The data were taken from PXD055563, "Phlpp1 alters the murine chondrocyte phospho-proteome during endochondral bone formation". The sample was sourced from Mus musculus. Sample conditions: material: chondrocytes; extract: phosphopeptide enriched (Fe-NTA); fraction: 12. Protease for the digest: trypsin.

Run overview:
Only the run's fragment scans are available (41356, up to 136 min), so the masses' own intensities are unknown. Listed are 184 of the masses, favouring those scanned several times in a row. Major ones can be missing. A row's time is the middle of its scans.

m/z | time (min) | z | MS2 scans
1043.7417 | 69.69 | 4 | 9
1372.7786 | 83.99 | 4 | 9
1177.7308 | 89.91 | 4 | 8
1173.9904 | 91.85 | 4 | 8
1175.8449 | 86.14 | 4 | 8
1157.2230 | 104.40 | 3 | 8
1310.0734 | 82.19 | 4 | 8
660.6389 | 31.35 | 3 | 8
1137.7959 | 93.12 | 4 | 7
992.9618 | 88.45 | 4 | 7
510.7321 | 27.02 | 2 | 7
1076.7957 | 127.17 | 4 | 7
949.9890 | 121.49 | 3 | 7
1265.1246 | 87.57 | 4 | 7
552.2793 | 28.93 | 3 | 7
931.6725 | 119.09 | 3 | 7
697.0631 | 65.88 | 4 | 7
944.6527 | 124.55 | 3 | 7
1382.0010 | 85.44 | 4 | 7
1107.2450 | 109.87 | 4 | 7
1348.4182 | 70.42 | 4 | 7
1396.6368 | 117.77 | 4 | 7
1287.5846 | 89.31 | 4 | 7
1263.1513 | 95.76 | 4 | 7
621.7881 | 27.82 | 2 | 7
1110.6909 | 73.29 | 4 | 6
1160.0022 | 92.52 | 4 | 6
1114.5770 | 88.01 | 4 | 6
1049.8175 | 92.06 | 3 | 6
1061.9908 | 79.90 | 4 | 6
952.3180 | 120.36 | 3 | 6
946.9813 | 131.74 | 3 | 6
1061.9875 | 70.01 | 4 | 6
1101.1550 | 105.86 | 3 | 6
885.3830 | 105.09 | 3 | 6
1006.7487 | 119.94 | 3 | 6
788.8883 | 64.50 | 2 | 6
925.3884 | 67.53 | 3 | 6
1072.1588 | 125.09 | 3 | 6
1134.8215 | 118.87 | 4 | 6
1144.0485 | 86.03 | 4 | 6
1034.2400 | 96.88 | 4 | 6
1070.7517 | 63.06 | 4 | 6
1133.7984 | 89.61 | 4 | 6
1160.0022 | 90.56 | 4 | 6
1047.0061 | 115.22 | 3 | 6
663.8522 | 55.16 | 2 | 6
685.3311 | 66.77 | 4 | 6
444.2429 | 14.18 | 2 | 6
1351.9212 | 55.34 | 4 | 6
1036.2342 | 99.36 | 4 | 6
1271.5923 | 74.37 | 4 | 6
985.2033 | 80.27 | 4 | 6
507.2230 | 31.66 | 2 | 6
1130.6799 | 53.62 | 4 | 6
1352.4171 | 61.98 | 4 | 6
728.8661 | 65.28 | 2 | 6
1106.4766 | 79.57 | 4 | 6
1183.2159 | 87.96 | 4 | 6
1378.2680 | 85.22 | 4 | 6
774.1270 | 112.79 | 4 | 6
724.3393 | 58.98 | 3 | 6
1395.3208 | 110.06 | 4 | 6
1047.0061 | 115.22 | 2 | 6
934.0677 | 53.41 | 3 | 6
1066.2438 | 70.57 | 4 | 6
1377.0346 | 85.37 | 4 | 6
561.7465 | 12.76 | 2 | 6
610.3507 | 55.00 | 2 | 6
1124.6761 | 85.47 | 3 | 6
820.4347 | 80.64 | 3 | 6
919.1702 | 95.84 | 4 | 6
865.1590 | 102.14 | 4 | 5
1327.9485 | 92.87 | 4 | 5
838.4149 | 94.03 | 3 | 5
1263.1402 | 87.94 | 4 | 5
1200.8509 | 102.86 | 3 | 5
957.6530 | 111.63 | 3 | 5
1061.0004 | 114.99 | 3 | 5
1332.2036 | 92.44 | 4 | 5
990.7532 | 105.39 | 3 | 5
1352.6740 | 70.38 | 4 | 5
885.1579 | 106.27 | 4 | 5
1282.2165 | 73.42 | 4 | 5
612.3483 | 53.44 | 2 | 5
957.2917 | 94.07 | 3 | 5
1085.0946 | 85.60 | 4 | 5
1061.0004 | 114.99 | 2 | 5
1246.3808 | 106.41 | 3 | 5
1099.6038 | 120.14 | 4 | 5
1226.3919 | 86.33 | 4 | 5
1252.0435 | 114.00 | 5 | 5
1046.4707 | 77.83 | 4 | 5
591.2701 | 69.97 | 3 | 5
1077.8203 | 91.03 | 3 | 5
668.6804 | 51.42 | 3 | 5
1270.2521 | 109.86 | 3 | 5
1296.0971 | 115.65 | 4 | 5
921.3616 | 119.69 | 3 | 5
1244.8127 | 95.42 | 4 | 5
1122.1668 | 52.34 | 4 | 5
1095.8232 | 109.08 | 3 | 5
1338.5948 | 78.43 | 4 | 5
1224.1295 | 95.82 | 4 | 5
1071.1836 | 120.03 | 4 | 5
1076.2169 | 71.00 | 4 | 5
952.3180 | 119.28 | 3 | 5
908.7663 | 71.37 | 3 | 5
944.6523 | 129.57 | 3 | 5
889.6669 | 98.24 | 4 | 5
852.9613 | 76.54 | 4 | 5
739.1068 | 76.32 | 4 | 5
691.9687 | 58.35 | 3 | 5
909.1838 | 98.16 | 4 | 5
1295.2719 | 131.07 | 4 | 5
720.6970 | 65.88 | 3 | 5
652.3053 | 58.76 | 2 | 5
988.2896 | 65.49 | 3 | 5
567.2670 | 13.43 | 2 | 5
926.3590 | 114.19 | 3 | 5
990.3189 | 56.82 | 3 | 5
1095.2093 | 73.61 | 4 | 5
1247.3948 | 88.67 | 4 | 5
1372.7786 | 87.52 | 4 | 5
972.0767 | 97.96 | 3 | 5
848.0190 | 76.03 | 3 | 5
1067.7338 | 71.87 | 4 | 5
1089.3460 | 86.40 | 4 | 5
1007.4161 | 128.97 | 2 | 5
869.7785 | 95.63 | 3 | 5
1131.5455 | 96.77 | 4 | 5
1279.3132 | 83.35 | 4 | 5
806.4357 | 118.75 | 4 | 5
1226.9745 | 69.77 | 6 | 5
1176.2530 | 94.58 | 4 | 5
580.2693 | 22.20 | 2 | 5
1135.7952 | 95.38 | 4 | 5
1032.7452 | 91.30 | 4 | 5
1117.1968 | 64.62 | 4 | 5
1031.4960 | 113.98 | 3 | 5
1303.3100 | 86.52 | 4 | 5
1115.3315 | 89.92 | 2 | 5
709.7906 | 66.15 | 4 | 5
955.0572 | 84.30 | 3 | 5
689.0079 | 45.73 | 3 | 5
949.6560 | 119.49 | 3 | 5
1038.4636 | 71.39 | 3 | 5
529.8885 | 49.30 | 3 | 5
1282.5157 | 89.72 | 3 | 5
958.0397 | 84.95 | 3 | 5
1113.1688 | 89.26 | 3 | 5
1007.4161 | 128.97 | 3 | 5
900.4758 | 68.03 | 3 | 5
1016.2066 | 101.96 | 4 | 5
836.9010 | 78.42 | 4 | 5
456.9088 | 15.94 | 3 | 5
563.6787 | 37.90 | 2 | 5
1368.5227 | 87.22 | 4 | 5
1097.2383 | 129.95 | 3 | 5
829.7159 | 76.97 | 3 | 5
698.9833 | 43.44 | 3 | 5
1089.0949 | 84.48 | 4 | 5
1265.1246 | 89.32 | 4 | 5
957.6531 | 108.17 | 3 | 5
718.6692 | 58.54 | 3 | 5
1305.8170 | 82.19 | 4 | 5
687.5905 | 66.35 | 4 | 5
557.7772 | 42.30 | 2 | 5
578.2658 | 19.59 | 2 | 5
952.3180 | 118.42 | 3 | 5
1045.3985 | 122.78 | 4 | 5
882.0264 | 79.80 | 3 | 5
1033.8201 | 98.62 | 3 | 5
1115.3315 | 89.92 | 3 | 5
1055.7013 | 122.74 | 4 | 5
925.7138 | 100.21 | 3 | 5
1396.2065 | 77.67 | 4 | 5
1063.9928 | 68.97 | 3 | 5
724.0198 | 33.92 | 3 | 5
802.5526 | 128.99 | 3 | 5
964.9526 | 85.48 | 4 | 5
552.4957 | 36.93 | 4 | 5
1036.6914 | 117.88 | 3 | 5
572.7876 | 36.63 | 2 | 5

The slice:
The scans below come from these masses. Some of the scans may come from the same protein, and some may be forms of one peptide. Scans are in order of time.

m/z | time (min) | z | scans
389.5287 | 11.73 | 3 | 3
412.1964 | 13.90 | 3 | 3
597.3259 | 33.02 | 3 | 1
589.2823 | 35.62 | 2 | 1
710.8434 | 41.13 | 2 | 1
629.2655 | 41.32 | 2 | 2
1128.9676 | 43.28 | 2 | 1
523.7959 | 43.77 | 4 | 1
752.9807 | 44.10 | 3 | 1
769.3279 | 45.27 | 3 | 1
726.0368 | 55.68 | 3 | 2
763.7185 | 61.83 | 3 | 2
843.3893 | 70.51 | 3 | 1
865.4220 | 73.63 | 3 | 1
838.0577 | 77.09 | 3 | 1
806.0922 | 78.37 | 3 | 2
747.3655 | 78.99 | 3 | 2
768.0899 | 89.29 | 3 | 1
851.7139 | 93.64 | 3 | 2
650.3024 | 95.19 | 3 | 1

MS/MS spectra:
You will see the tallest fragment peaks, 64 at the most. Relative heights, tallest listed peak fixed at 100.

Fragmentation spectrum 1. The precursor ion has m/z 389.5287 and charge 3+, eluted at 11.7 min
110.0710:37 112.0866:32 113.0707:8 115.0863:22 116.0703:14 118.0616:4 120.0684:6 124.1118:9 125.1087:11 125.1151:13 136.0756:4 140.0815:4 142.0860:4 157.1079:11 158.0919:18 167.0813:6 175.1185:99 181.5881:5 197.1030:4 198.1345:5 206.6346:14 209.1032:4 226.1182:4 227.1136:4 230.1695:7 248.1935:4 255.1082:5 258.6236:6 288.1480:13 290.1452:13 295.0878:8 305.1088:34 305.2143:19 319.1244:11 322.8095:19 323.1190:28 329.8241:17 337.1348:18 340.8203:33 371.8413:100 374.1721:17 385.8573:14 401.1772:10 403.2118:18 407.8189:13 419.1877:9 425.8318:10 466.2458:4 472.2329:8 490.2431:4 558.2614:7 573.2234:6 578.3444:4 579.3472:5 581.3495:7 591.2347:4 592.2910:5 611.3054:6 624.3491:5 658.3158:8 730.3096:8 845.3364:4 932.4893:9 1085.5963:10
Match: (+304.21)-DGDREDR
Chance of being right: 0.99
From: Eukaryotic translation initiation factor 3 subunit A (Eif3a, P23116)
Peak assignments:
112.0866	imm(R-NH3)
157.1079	y1-H2O
158.0919	y1-NH3
175.1185	y1
288.1480	y4 2+
290.1452	y2
305.2143	tag ion
374.1721	y6 2+
401.1772	y3-H2O
419.1877	y3
558.2614	y4-NH3
592.2910	b3
730.3096	y6-NH3

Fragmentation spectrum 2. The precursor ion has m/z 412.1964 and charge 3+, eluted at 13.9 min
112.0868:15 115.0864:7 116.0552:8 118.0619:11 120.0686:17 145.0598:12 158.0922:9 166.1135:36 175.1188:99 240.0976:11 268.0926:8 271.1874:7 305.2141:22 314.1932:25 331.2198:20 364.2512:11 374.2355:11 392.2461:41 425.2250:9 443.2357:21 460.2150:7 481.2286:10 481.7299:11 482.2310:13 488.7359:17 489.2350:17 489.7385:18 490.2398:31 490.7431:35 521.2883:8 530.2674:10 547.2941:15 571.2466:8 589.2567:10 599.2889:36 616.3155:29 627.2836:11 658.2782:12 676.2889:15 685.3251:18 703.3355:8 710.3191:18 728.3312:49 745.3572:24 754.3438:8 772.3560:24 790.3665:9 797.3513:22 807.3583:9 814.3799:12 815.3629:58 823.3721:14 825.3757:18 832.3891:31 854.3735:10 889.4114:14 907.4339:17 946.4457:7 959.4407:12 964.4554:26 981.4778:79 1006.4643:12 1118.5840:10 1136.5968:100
Match: (+304.21)-SES(+79.97)SERR
Chance of being right: 0.98
From: RNA-binding protein 27 (Rbm27, Q5SFM8)
Peak assignments:
112.0868	imm(R-NH3)
158.0922	y1-NH3
166.1135	y2 2+
175.1188	y1
305.2141	tag ion
314.1932	y2-NH3
331.2198	y2
364.2512	a1
392.2461	b1
443.2357	y3-NH3
521.2883	b2
530.2674	y4-NH3
547.2941	y4
616.3155	y5-H3PO4
745.3572	y6-H3PO4

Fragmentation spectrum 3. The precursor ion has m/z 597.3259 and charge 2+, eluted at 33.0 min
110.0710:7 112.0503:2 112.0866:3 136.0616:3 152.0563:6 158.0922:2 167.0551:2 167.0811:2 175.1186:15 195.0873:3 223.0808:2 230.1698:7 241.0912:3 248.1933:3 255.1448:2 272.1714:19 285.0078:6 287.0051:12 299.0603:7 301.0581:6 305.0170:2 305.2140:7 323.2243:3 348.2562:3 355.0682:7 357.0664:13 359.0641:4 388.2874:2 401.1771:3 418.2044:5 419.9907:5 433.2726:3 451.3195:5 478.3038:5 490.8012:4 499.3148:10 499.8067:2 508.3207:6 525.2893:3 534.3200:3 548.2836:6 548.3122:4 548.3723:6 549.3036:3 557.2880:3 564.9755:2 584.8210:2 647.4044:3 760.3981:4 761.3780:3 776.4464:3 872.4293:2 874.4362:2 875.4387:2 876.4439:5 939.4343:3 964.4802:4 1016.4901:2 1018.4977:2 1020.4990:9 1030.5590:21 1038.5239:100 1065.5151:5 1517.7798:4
Match: (+304.21)-QTLENER
Chance of being right: 0.90
From: Myosin-9 (Myh9, Q8VDD5)
Peak assignments:
112.0866	imm(R-NH3)
158.0922	y1-NH3
175.1186	y1
305.2140	tag ion
401.1771	y3-NH3
418.2044	y3
433.2726	b1
534.3200	b2
647.4044	b3
761.3780	y6
776.4464	b4

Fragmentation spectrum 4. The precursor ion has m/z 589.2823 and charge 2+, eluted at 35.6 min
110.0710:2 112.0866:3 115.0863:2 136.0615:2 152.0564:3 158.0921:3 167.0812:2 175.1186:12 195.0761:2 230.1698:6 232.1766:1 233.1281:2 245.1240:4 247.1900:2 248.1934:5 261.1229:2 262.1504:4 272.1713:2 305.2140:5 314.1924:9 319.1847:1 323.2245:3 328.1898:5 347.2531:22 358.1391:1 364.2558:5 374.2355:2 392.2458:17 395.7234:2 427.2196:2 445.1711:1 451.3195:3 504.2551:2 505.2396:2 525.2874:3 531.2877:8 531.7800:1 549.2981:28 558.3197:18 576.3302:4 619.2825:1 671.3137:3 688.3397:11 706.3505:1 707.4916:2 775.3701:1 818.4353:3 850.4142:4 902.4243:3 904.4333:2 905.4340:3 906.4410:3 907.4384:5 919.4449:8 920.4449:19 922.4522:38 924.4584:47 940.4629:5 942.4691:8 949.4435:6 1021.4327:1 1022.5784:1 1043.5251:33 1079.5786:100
Match: (+304.21)-SPS(+79.97)PYSR
Chance of being right: 0.90
Other possibilities: (+304.21)-S(+79.97)PSPYSR (0.10)
From: Cyclin-dependent kinase 12 (Cdk12, Q14AX6) (or a close relative)
Peak assignments for the first candidate:
112.0866	imm(R-NH3)
158.0921	y1-NH3
175.1186	y1
245.1240	y2-NH3
262.1504	y2
305.2140	tag ion
364.2558	a1
392.2458	b1
504.2551	y4-H2O
505.2396	y4-NH3
558.3197	b3-H3PO4
688.3397	y6-H3PO4
818.4353	b5-H3PO4

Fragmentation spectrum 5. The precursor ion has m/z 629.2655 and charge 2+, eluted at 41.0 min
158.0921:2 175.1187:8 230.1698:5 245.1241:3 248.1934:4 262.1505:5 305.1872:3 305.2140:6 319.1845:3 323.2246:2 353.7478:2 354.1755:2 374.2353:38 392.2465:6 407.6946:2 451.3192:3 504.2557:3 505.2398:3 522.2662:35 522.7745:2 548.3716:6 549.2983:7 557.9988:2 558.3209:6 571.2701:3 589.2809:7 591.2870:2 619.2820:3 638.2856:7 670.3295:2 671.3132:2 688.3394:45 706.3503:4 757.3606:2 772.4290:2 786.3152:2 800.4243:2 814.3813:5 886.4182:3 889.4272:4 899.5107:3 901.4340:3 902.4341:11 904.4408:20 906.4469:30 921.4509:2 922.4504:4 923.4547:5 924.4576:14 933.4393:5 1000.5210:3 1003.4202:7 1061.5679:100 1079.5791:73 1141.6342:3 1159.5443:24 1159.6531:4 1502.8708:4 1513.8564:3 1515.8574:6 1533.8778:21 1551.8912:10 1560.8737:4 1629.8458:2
Match: (+304.21)-S(+79.97)PS(+79.97)PYSR
Chance of being right: 0.99
From: Cyclin-dependent kinase 12 (Cdk12, Q14AX6) (or a close relative)
Peak assignments:
158.0921	y1-NH3
175.1187	y1
245.1241	y2-NH3
262.1505	y2
305.2140	tag ion
504.2557	y4-H2O
505.2398	y4-NH3
522.2662	y4
591.2870	y5-H3PO4
638.2856	b3-H3PO4
688.3394	y6-H3PO4
786.3152	y6

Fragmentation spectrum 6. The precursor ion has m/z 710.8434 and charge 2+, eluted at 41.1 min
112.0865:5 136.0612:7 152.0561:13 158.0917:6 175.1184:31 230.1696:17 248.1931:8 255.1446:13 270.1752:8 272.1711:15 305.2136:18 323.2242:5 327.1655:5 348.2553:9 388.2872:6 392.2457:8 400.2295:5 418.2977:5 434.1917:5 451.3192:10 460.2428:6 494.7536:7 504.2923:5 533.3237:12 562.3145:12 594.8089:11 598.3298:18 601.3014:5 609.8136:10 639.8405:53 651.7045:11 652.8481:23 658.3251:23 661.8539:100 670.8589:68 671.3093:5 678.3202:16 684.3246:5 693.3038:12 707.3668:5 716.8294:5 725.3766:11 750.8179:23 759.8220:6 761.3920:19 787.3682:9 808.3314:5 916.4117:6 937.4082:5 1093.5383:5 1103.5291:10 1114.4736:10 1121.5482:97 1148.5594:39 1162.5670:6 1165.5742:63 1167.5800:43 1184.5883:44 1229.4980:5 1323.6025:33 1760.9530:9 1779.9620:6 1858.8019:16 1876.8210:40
Match: (+304.21)-STS(+79.97)YPTQPR
Chance of being right: 0.65
Other possibilities: (+304.21)-ST(+79.97)SYPTQPR (0.30)
From: Neural precursor cell expressed, developmentally down-regulated gene 4-like (Nedd4l, A0A571BG49)
Peak assignments for the first candidate:
112.0865	imm(R-NH3)
158.0917	y1-NH3
175.1184	y1
255.1446	y2-NH3
272.1711	y2
305.2136	tag ion
327.1655	int(PTQ)
392.2457	b1
400.2295	y3
562.3145	b3-H3PO4
598.3298	y5
661.8539	precursor-H3PO4 2+
725.3766	b4-H3PO4
761.3920	y6

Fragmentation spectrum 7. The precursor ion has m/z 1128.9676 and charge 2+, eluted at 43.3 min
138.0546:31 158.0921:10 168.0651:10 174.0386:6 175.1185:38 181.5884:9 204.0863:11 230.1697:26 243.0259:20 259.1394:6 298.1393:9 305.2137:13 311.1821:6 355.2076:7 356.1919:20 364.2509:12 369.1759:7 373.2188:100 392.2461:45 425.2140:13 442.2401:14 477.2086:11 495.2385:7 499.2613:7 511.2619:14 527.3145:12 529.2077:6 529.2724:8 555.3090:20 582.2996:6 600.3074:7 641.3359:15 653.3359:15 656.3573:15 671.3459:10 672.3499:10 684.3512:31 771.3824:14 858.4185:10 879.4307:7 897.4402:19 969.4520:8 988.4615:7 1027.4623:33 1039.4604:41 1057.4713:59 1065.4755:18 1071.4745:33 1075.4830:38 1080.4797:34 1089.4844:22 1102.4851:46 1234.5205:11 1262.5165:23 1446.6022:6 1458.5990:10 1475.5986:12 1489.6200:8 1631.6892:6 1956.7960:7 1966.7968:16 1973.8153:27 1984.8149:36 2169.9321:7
Match: (+304.21)-SYESSEDC(+57.02)PEAASS(+79.97)PTR
Chance of being right: 0.98
From: RNA demethylase ALKBH5 (Alkbh5, Q3TSG4)
Peak assignments:
158.0921	y1-NH3
175.1185	y1
259.1394	y2-NH3
298.1393	int(PEA)
305.2137	tag ion
355.2076	y3-H2O
356.1919	y3-NH3
364.2509	a1
369.1759	int(PEAA)
373.2188	y3
392.2461	b1
442.2401	y4-H3PO4
527.3145	a2
529.2724	y5-H3PO4
555.3090	b2
600.3074	y6-H3PO4
656.3573	a3
671.3459	y7-H3PO4
684.3512	b3
771.3824	b4
858.4185	b5
897.4402	y9-H3PO4
969.4520	b6-H2O
1057.4713	y10-H3PO4
1102.4851	b7
1234.5205	a8
1262.5165	b8
1475.5986	y14-H3PO4

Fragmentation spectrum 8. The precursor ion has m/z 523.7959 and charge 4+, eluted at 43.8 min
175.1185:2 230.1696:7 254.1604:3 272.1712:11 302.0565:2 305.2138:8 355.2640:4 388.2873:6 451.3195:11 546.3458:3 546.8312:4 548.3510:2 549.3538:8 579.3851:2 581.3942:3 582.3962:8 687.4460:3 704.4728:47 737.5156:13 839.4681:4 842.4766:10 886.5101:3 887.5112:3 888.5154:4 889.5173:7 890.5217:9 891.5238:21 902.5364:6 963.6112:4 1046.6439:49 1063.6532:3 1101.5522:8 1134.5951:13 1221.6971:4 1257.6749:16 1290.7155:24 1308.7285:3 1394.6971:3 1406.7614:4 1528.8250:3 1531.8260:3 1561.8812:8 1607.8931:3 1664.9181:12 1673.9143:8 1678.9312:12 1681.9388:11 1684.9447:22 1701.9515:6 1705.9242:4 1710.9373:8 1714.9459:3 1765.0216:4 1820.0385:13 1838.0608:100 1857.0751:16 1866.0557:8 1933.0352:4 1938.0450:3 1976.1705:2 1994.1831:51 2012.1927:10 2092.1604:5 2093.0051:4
Match: (+304.21)-K(+304.21)PEEES(+79.97)PRK(+304.21)
Chance of being right: 0.99
From: Nuclear autoantigenic sperm protein (Nasp, Q99MD9)
Peak assignments:
305.2138	tag ion
451.3195	y1
546.8312	b4 2+
687.4460	y3-NH3
704.4728	y3
737.5156	b1
902.5364	y5-H3PO4
963.6112	b3
1221.6971	b5
1257.6749	y8-H3PO4
1290.7155	b6-H3PO4
2092.1604	precursor

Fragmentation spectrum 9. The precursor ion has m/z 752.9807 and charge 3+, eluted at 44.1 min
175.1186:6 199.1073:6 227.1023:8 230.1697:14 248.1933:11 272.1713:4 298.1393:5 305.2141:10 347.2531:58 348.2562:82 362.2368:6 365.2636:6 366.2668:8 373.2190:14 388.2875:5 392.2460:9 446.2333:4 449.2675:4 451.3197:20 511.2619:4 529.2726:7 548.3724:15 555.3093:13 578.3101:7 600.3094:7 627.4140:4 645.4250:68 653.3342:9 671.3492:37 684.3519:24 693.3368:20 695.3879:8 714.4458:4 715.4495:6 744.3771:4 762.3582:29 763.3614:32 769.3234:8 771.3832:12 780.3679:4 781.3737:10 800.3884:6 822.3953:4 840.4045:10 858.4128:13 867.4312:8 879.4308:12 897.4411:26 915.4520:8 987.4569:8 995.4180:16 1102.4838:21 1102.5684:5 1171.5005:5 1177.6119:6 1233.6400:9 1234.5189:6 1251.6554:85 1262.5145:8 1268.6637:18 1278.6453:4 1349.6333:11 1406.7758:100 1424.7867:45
The same neutral mass as scan 7, at another charge. Recurring here: that scan's b2, b3, b4, b5, b7, b8, y1 and y3.
Match: (+304.21)-SYESSEDC(+57.02)PEAASS(+79.97)PTR
Chance of being right: 0.75
Other possibilities: (+304.21)-SYESSEDC(+57.02)PEAAS(+79.97)SPTR (0.25)
From: RNA demethylase ALKBH5 (Alkbh5, Q3TSG4)
Peak assignments for the first candidate:
175.1186	y1
298.1393	int(PEA)
305.2141	tag ion
373.2190	y3
392.2460	b1
529.2726	y5-H3PO4
555.3093	b2
600.3094	y6-H3PO4
671.3492	y7-H3PO4
684.3519	b3
769.3234	y7
771.3832	b4
800.3884	y8-H3PO4
840.4045	b5-H2O
858.4128	b5
897.4411	y9-H3PO4
987.4569	b6
995.4180	y9
1102.4838	b7
1234.5189	a8
1262.5145	b8

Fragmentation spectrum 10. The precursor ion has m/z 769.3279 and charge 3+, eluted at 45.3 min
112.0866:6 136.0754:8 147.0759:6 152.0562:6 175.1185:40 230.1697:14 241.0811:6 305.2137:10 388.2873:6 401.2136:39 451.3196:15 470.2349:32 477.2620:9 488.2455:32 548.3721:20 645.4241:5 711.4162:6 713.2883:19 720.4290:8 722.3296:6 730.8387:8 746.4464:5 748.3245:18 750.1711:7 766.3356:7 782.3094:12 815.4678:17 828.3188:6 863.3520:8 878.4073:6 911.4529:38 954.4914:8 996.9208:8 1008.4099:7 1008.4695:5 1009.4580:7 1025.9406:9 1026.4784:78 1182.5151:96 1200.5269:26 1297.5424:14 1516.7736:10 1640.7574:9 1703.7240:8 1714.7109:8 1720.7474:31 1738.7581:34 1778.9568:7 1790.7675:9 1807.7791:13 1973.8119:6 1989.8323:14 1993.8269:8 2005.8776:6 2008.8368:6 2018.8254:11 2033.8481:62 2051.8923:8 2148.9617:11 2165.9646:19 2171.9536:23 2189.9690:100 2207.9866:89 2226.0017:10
Match: (+304.21)-GDRYDDYRDYDS(+79.97)PER
Chance of being right: 0.99
From: RNA-binding protein 5 (Rbm5, Q91YE7)
Peak assignments:
112.0866	imm(R-NH3)
136.0754	imm(Y)
175.1185	y1
305.2137	tag ion
401.2136	y3
470.2349	y4-H3PO4
477.2620	b2
722.3296	b9-NH3 2+
730.8387	b9 2+
748.3245	y6-H3PO4
863.3520	y7-H3PO4
911.4529	b5
1008.4695	b6-H2O
1009.4580	b6-NH3
1026.4784	b6
1182.5151	y9-H3PO4
1297.5424	y10-H3PO4
1720.7474	b11-H2O
1738.7581	b11
1807.7791	b12-H3PO4

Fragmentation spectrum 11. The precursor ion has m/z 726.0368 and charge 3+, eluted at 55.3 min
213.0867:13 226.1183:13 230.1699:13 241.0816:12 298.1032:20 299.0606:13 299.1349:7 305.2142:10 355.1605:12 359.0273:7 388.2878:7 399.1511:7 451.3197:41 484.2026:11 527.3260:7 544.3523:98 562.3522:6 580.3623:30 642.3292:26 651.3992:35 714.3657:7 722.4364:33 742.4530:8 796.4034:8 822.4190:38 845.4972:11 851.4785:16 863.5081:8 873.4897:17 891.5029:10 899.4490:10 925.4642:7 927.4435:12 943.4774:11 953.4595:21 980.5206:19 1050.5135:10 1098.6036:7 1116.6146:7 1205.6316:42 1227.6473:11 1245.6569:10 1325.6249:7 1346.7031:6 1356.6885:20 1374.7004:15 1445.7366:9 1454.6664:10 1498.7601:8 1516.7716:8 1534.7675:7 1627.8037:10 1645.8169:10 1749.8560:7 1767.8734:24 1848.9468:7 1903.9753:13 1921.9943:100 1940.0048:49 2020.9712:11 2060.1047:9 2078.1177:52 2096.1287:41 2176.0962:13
Match: (+304.21)-RT(+79.97)PTMPQEEAAEK(+304.21)
Chance of being right: 0.99
From: a variant or close relative of Cyclin-dependent kinase 12 (Cdk12, Q14AX6)
Peak assignments:
226.1183	int(PQ)
305.2142	tag ion
355.1605	int(PQE)
451.3197	y1
484.2026	int(PQEE)
544.3523	b2-H3PO4
562.3522	y2-H2O
580.3623	y2
642.3292	b2
651.3992	y3
714.3657	b10-H3PO4 2+
722.4364	y4
742.4530	b4-H3PO4
822.4190	b4-H2O
851.4785	y5
873.4897	b5-H3PO4
953.4595	b5-H2O
980.5206	y6
1050.5135	b6-H2O
1098.6036	b7-H3PO4
1205.6316	y8
1227.6473	b8-H3PO4
1325.6249	b8
1356.6885	b9-H3PO4
1454.6664	b9
1498.7601	b11-H3PO4
1516.7716	y11-H2O
1534.7675	y11
1627.8037	b12-H3PO4
2176.0962	precursor

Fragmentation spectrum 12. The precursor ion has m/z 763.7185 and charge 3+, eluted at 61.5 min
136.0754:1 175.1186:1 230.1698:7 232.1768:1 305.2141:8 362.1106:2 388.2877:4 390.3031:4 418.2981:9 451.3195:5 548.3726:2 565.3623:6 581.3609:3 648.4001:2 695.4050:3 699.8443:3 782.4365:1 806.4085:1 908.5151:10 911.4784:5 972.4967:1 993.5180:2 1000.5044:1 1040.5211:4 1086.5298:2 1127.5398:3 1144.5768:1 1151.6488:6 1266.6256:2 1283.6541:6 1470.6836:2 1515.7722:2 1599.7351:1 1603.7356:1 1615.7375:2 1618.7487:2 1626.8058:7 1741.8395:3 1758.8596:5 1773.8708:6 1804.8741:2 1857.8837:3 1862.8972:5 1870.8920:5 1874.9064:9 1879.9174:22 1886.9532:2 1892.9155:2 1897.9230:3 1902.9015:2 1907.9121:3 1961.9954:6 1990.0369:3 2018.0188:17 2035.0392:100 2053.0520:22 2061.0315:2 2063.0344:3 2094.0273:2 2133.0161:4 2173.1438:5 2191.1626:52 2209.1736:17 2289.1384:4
Match: (+304.21)-LYNSEESRPYT(+79.97)NK(+304.21)
Chance of being right: 0.99
From: Cyclin-dependent kinase 12 (Cdk12, Q14AX6)
Peak assignments:
136.0754	imm(Y)
305.2141	tag ion
390.3031	a1
418.2981	b1
451.3195	y1
565.3623	y2
581.3609	b2
648.4001	y3-H3PO4
695.4050	b3
782.4365	b4
908.5151	y5-H3PO4
911.4784	b5
1040.5211	b6
1144.5768	y6-H2O
1151.6488	y7-H3PO4
1266.6256	b8-NH3
1283.6541	b8
1626.8058	b11-H3PO4
1773.8708	y12-H3PO4
2289.1384	precursor

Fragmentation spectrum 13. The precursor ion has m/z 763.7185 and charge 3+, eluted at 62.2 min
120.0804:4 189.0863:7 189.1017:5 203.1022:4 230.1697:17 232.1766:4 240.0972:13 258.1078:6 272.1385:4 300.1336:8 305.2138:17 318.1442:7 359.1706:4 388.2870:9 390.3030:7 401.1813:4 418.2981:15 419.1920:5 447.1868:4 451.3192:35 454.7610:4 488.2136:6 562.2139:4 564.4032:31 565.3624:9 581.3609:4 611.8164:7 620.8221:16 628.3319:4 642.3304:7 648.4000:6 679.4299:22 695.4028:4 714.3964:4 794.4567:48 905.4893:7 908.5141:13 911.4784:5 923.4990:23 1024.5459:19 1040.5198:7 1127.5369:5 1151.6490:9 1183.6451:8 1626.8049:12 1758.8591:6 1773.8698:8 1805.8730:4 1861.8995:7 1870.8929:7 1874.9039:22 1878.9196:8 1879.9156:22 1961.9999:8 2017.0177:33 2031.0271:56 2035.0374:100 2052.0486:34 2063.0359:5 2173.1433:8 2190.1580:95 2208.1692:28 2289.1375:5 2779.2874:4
The same precursor as scan 12. Recurring here: that scan's b1, b2, b3, b5, b6, y1 and y2.
Match: (+304.21)-LYNSEESRPYT(+79.97)NK(+304.21)
Chance of being right: 0.99
From: Cyclin-dependent kinase 12 (Cdk12, Q14AX6)
Peak assignments:
305.2138	tag ion
390.3030	a1
418.2981	b1
451.3192	y1
454.7610	y5-H3PO4 2+
565.3624	y2
581.3609	b2
642.3304	b8 2+
648.4000	y3-H3PO4
695.4028	b3
908.5141	y5-H3PO4
911.4784	b5
1040.5198	b6
1151.6490	y7-H3PO4
1626.8049	b11-H3PO4
1773.8698	y12-H3PO4
2289.1375	precursor

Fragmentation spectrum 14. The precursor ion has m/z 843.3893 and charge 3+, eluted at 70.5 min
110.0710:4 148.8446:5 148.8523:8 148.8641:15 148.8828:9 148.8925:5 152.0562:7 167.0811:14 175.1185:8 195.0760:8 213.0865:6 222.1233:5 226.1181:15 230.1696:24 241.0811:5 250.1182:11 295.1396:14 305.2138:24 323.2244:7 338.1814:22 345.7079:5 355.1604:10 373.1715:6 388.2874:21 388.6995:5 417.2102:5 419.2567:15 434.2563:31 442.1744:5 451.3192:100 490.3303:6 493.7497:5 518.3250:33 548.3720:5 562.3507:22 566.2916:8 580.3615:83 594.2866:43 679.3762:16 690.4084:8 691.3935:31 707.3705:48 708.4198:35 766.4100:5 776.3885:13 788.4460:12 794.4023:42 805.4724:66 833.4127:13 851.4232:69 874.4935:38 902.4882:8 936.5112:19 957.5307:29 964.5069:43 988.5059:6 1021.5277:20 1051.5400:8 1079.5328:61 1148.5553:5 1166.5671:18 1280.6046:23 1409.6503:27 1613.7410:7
Match: (+304.21)-EC(+57.02)LSGLDSNEM(+15.99)S(+79.97)PQEK(+304.21)
Chance of being right: 0.99
From: HEAT repeat-containing protein 3 (Heatr3, Q8BQM4)
Peak assignments:
226.1181	int(PQ)
305.2138	tag ion
345.7079	y3-H2O 2+
355.1604	int(PQE)
373.1715	int(SGLD)
434.2563	b1
451.3192	y1
562.3507	y2-H2O
566.2916	a2
580.3615	y2
594.2866	b2
679.3762	a3
690.4084	y3-H2O
691.3935	y3-NH3
707.3705	b3
708.4198	y3
766.4100	a4
776.3885	b4-H2O
788.4460	y4-NH3
794.4023	b4
805.4724	y4
833.4127	b5-H2O
851.4232	b5
874.4935	y5-H3PO4
936.5112	a6
964.5069	b6
1021.5277	y6-H3PO4
1051.5400	a7
1079.5328	b7
1148.5553	b8-H2O
1166.5671	b8
1280.6046	b9
1409.6503	b10
1613.7410	y11-CH4SO

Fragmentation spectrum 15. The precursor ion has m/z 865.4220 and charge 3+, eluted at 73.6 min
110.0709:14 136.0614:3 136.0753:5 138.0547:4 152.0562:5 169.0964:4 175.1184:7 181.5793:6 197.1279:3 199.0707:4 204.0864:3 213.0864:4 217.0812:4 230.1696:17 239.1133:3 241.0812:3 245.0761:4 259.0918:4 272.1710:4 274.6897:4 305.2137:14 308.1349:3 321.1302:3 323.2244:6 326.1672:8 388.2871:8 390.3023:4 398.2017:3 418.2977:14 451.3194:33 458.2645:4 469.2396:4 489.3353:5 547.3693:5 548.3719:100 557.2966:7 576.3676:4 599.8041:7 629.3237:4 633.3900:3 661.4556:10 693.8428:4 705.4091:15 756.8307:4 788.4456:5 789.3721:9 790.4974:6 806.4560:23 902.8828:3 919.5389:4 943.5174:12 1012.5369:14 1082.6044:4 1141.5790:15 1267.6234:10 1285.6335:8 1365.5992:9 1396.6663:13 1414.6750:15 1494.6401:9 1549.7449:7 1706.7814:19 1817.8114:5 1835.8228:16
Match: (+304.21)-IASETHS(+79.97)EGSEYEELPK(+304.21)
Chance of being right: 0.98
From: Proline-rich coiled-coil 2B (Prrc2b, F8WHT3)
Peak assignments:
110.0709	imm(H)
136.0753	imm(Y)
199.0707	int(SE-H2O)
217.0812	int(SE)
239.1133	int(TH)
241.0812	int(EE-H2O)
259.0918	int(EE)
274.6897	y2 2+
305.2137	tag ion
390.3023	a1
418.2977	b1
451.3194	y1
489.3353	b2
548.3719	y2
576.3676	b3
599.8041	b9-H3PO4 2+
661.4556	y3
705.4091	b4
756.8307	b11 2+
788.4456	b5-H2O
789.3721	b12-H3PO4 2+
790.4974	y4
806.4560	b5
902.8828	b13 2+
919.5389	y5
943.5174	b6
1012.5369	b7-H3PO4
1082.6044	y6
1141.5790	b8-H3PO4
1285.6335	b10-H3PO4
1365.5992	b10-H2O
1414.6750	b11-H3PO4
1494.6401	b11-H2O
1706.7814	b13-H3PO4
1835.8228	b14-H3PO4

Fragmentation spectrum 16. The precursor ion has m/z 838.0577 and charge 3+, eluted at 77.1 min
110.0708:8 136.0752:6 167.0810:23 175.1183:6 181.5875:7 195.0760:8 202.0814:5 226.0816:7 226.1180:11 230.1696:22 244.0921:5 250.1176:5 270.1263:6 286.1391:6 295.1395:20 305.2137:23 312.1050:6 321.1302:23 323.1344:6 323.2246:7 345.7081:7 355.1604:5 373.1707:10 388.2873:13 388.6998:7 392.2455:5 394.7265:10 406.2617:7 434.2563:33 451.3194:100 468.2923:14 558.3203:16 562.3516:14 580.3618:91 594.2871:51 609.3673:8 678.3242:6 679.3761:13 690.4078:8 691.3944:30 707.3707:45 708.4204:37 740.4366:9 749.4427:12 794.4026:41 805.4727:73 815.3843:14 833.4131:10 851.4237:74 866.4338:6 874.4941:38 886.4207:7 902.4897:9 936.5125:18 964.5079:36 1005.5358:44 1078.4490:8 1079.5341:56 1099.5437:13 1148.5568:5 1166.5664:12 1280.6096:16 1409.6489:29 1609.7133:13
Relative to scan 14, the neutral mass is about 15.99 Da lighter. Recurring here: scan 14's b7, b8, b9, b10, y1, y2, y3 and y4.
Match: (+304.21)-EC(+57.02)LSGLDSNEMS(+79.97)PQEK(+304.21)
Chance of being right: 0.99
From: HEAT repeat-containing protein 3 (Heatr3, Q8BQM4)
Peak assignments:
202.0814	int(SN)
226.0816	int(NE-H2O)
226.1180	int(PQ)
244.0921	int(NE)
286.1391	int(GLD)
305.2137	tag ion
345.7081	y3-H2O 2+
355.1604	int(PQE)
373.1707	int(SGLD)
394.7265	y4-NH3 2+
406.2617	a1
434.2563	b1
451.3194	y1
562.3516	y2-H2O
580.3618	y2
594.2871	b2
679.3761	a3
690.4078	y3-H2O
691.3944	y3-NH3
707.3707	b3
708.4204	y3
794.4026	b4
805.4727	y4
833.4131	b5-H2O
851.4237	b5
874.4941	y5-H3PO4
936.5125	a6
964.5079	b6
1005.5358	y6-H3PO4
1079.5341	b7
1148.5568	b8-H2O
1166.5664	b8
1280.6096	b9
1409.6489	b10
1609.7133	b12-H3PO4

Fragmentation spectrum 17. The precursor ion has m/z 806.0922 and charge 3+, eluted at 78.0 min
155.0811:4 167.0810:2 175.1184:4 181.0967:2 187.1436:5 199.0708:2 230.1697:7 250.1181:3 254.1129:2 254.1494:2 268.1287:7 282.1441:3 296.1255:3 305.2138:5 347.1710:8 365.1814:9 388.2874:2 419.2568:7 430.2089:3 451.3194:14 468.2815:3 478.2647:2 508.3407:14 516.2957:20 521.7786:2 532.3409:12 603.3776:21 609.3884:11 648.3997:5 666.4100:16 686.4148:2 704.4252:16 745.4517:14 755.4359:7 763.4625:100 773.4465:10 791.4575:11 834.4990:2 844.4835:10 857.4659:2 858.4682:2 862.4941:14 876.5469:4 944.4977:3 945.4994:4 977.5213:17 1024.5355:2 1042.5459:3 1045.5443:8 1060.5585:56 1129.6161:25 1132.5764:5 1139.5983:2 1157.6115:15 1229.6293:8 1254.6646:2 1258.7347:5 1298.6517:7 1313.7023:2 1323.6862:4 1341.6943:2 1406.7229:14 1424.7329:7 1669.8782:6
Match: (+304.21)-NLATSADT(+79.97)PPSTIPGTGK(+304.21)
Chance of being right: 0.98
From: Serine/threonine-protein kinase SMG1 (Smg1, Q8BKX6)
Peak assignments:
155.0811	int(PG)
282.1441	int(PPS)
305.2138	tag ion
419.2568	b1
451.3194	y1
508.3407	y2
532.3409	b2
603.3776	b3
609.3884	y3
648.3997	y4-H2O
666.4100	y4
686.4148	b4-H2O
704.4252	b4
745.4517	y5-H2O
763.4625	y5
791.4575	b5
834.4990	a6
844.4835	b6-H2O
862.4941	b6
876.5469	y6
977.5213	b7
1060.5585	b8-H3PO4
1157.6115	b9-H3PO4
1254.6646	b10-H3PO4
1258.7347	y10
1341.6943	b11-H3PO4

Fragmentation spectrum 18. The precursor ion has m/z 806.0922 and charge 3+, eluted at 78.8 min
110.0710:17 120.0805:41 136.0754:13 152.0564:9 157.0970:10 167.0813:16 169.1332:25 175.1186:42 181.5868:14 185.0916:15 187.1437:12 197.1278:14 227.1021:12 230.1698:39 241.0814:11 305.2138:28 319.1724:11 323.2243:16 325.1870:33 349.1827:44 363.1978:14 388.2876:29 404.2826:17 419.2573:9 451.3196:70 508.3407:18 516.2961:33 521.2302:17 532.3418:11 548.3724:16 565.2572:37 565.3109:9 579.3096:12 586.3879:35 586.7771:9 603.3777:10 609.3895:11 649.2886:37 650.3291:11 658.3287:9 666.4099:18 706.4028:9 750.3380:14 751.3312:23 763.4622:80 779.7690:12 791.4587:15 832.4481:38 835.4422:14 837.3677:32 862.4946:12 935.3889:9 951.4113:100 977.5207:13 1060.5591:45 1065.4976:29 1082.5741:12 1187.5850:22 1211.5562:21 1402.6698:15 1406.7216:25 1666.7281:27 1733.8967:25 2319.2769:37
Same precursor as scan 17. The peaks in common include scan 17's b5, b6, b7, y1, y2, y3, y4 and y5.
Match: (+304.21)-NLATSADT(+79.97)PPSTIPGTGK(+304.21)
Chance of being right: 0.95
From: Serine/threonine-protein kinase SMG1 (Smg1, Q8BKX6)
Peak assignments:
305.2138	tag ion
419.2573	b1
451.3196	y1
508.3407	y2
532.3418	b2
603.3777	b3
609.3895	y3
666.4099	y4
763.4622	y5
791.4587	b5
862.4946	b6
977.5207	b7
1060.5591	b8-H3PO4

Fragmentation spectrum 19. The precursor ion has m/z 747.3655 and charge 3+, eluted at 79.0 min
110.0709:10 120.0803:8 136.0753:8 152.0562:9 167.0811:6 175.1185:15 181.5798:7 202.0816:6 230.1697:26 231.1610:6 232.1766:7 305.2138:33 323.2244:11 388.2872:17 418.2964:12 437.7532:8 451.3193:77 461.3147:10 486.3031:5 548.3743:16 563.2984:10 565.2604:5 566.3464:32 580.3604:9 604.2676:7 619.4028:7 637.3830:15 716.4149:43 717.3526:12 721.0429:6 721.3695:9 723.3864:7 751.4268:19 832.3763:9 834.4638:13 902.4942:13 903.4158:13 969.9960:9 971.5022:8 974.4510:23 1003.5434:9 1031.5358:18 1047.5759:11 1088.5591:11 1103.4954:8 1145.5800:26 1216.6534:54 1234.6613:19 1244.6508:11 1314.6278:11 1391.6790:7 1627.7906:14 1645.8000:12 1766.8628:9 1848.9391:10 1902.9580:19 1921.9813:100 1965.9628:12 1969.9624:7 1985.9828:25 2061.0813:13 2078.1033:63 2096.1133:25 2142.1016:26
Match: (+304.21)-RWS(+79.97)WEGGVM(+15.99)NADK(+304.21)
Chance of being right: 0.99
From: MAP7 domain-containing protein 3 (Map7d3, A2AEY4)
Peak assignments:
231.1610	b1 2+
305.2138	tag ion
451.3193	y1
461.3147	b1
565.2604	b5 2+
566.3464	y2
619.4028	a2
637.3830	y3
716.4149	b3-H3PO4
751.4268	y4
834.4638	y5-CH4SO
902.4942	b4-H3PO4
1031.5358	b5-H3PO4
1047.5759	y8-CH4SO
1088.5591	b6-H3PO4
1145.5800	b7-H3PO4
1244.6508	b8-H3PO4
1391.6790	b9-H3PO4

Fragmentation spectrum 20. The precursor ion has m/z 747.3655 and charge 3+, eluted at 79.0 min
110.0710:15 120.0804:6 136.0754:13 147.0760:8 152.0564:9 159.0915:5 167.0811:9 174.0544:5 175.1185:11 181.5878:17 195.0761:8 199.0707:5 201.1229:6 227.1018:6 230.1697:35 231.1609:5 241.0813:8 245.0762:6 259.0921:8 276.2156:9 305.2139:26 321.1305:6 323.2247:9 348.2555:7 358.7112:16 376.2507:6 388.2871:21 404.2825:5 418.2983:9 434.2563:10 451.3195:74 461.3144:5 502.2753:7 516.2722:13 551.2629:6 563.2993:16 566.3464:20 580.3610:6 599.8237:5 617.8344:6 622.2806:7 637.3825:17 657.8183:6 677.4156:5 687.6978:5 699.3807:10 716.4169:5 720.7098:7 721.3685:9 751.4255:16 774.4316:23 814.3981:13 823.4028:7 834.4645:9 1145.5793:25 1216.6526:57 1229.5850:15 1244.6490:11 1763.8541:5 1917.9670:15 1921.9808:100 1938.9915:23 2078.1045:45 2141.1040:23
The same precursor as scan 19 and at about the same time. The peaks in common include that scan's b1, b1 2+, y1, y2, y3 and y4.
Match: (+304.21)-RWS(+79.97)WEGGVM(+15.99)NADK(+304.21)
Chance of being right: 0.99
From: MAP7 domain-containing protein 3 (Map7d3, A2AEY4)
Peak assignments:
159.0915	imm(W)
231.1609	b1 2+
305.2139	tag ion
358.7112	b3-H3PO4 2+
451.3195	y1
461.3144	b1
516.2722	b5-H3PO4 2+
566.3464	y2
622.2806	b7 2+
637.3825	y3
716.4169	b3-H3PO4
751.4255	y4
814.3981	b3
834.4645	y5-CH4SO
1145.5793	b7-H3PO4
1244.6490	b8-H3PO4

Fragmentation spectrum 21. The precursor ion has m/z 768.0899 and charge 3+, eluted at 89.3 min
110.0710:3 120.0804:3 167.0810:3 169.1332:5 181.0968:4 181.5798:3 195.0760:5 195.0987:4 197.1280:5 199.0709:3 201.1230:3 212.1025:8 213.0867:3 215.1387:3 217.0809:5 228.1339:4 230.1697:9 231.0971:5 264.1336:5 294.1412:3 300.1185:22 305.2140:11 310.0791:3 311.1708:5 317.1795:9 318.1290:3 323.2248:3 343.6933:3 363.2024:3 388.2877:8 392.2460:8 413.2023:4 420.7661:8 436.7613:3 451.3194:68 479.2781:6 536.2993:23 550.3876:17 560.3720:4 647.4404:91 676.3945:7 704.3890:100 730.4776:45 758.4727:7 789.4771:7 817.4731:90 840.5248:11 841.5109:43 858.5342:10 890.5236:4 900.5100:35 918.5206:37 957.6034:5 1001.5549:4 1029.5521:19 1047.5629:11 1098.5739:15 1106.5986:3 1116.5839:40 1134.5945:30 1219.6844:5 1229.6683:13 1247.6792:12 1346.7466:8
Match: (+304.21)-SSGPALTESLVQT(+79.97)PVK(+304.21)
Chance of being right: 0.99
From: Cyclin-dependent kinase 12 (Cdk12, Q14AX6)
Peak assignments:
169.1332	int(PV-CO)
197.1280	int(PV)
199.0709	int(ES-H2O)
201.1230	int(SL)
213.0867	int(TE-H2O)
215.1387	int(LT)
217.0809	int(ES)
228.1339	int(VQ)
231.0971	int(TE)
300.1185	int(TES-H2O)
305.2140	tag ion
310.0791	int(QT(+79.97))
318.1290	int(TES)
392.2460	b1
451.3194	y1
479.2781	b2
536.2993	b3
550.3876	y2
647.4404	y3
676.3945	a5
704.3890	b5
730.4776	y4-H3PO4
789.4771	a6
817.4731	b6
858.5342	y5-H3PO4
890.5236	a7
900.5100	b7-H2O
918.5206	b7
957.6034	y6-H3PO4
1029.5521	b8-H2O
1047.5629	b8
1106.5986	a9
1116.5839	b9-H2O
1134.5945	b9
1219.6844	a10
1229.6683	b10-H2O
1247.6792	b10
1346.7466	b11

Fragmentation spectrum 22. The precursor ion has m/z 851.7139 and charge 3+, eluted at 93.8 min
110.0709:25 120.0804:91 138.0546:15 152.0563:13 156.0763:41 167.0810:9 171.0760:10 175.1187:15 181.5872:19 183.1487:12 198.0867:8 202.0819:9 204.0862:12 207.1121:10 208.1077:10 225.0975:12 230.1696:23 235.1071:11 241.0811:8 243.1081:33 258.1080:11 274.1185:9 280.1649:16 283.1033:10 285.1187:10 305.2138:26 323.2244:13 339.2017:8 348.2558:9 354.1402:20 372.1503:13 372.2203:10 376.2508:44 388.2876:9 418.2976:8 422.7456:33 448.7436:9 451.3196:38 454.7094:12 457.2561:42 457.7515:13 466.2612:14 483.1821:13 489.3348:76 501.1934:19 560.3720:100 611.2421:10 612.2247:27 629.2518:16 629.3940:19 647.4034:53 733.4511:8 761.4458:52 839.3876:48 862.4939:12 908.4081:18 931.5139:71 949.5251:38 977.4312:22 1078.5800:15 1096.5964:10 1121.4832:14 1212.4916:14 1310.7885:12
Match: (+304.21)-ALASNTSFFSGC(+57.02)S(+79.97)PIQEESH
Chance of being right: 0.70
Other possibilities: (+304.21)-ALASNTSFFS(+79.97)GC(+57.02)SPIQEESH (0.25)
From: Chromosome-associated kinesin KIF4 (Kif4, P33174)
Peak assignments for the first candidate:
110.0709	imm(H)
120.0804	imm(F)
156.0763	y1
202.0819	int(SN)
207.1121	int(SF-CO)
225.0975	y2-H2O
235.1071	int(SF)
243.1081	y2
258.1080	int(QE)
305.2138	tag ion
339.2017	int(PIQ)
348.2558	a1
354.1402	y3-H2O
372.1503	y3
376.2508	b1
454.7094	y8-H3PO4 2+
483.1821	y4-H2O
489.3348	b2
501.1934	y4
560.3720	b3
611.2421	y5-H2O
612.2247	y10 2+
629.2518	y5
629.3940	b4-H2O
647.4034	b4
733.4511	a5
761.4458	b5
839.3876	y7
862.4939	b6
908.4081	y8-H3PO4
931.5139	b7-H2O
949.5251	b7
1078.5800	b8-H2O
1096.5964	b8
1212.4916	y11-H3PO4

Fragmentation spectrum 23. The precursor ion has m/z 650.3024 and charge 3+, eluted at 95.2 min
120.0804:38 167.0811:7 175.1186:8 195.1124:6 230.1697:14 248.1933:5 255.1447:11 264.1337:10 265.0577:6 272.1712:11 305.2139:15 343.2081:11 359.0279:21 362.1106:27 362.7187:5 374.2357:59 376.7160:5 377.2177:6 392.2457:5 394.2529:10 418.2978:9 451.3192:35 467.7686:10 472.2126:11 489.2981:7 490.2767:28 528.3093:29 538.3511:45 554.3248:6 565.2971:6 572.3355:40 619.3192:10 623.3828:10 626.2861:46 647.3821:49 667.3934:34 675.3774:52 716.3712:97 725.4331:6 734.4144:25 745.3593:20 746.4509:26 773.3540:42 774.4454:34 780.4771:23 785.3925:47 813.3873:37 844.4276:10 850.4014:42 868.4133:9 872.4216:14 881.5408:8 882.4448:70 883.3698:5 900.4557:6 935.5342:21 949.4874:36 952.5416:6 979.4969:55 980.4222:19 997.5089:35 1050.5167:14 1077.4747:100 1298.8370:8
Match: (+304.21)-S(+79.97)PGFVPPS(+79.97)PEFAPR
Chance of being right: 0.99
From: Zinc finger protein 768 (Znf768, Q8R0T2)
Peak assignments:
120.0804	imm(F)
175.1186	y1
195.1124	int(PP)
255.1447	y2-NH3
265.0577	int(PS(+79.97))
272.1712	y2
305.2139	tag ion
343.2081	y3
362.1106	int(PPS(+79.97))
472.2126	b1
490.2767	y4
528.3093	b3-H3PO4
619.3192	y5
626.2861	b3
675.3774	b4-H3PO4
716.3712	y6
745.3593	a4
773.3540	b4
774.4454	b5-H3PO4
785.3925	y7-H3PO4
844.4276	a5
872.4216	b5
882.4448	y8-H3PO4
883.3698	y7
979.4969	y9-H3PO4
980.4222	y8
1077.4747	y9

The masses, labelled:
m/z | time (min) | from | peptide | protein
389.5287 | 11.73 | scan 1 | (+304.21)-DGDREDR | Eif3a
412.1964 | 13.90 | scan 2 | (+304.21)-SES(+79.97)SERR | Rbm27
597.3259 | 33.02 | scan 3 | (+304.21)-QTLENER | Myh9
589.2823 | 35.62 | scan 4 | (+304.21)-SPS(+79.97)PYSR (site uncertain) | Cdk12 (or a close relative)
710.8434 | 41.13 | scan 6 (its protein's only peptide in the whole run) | (+304.21)-STS(+79.97)YPTQPR (site uncertain) | Nedd4l (rests on one peptide)
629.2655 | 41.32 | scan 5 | (+304.21)-S(+79.97)PS(+79.97)PYSR | Cdk12 (or a close relative)
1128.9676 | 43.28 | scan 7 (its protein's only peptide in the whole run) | (+304.21)-SYESSEDC(+57.02)PEAASS(+79.97)PTR | Alkbh5 (rests on one peptide)
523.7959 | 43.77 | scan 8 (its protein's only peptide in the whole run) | (+304.21)-K(+304.21)PEEES(+79.97)PRK(+304.21) | Nasp (rests on one peptide)
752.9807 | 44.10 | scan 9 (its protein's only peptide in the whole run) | (+304.21)-SYESSEDC(+57.02)PEAASS(+79.97)PTR (site uncertain) | Alkbh5 (rests on one peptide)
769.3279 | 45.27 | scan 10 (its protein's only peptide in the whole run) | (+304.21)-GDRYDDYRDYDS(+79.97)PER | Rbm5 (rests on one peptide)
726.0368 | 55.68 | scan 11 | (+304.21)-RT(+79.97)PTMPQEEAAEK(+304.21) | a variant or close relative of Cdk12
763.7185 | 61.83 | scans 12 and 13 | (+304.21)-LYNSEESRPYT(+79.97)NK(+304.21) | Cdk12
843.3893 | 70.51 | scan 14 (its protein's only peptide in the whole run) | (+304.21)-EC(+57.02)LSGLDSNEM(+15.99)S(+79.97)PQEK(+304.21) | Heatr3 (rests on one peptide)
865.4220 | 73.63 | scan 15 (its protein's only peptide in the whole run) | (+304.21)-IASETHS(+79.97)EGSEYEELPK(+304.21) | Prrc2b (rests on one peptide)
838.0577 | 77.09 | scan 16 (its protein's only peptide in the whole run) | (+304.21)-EC(+57.02)LSGLDSNEMS(+79.97)PQEK(+304.21) | Heatr3 (rests on one peptide)
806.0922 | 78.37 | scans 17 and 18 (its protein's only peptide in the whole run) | (+304.21)-NLATSADT(+79.97)PPSTIPGTGK(+304.21) | Smg1 (rests on one peptide)
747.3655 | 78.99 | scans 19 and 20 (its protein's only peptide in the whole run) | (+304.21)-RWS(+79.97)WEGGVM(+15.99)NADK(+304.21) | Map7d3 (rests on one peptide)
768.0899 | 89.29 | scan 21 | (+304.21)-SSGPALTESLVQT(+79.97)PVK(+304.21) | Cdk12
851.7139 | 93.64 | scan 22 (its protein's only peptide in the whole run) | (+304.21)-ALASNTSFFSGC(+57.02)S(+79.97)PIQEESH (site uncertain) | Kif4 (rests on one peptide)
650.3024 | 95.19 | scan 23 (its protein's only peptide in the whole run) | (+304.21)-S(+79.97)PGFVPPS(+79.97)PEFAPR | Znf768 (rests on one peptide)

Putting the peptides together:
- Scans 4, 5, 11, 12, 13 and 21: 4 peptides of Cyclin-dependent kinase 12 (Cdk12, Q14AX6) or of its close relatives.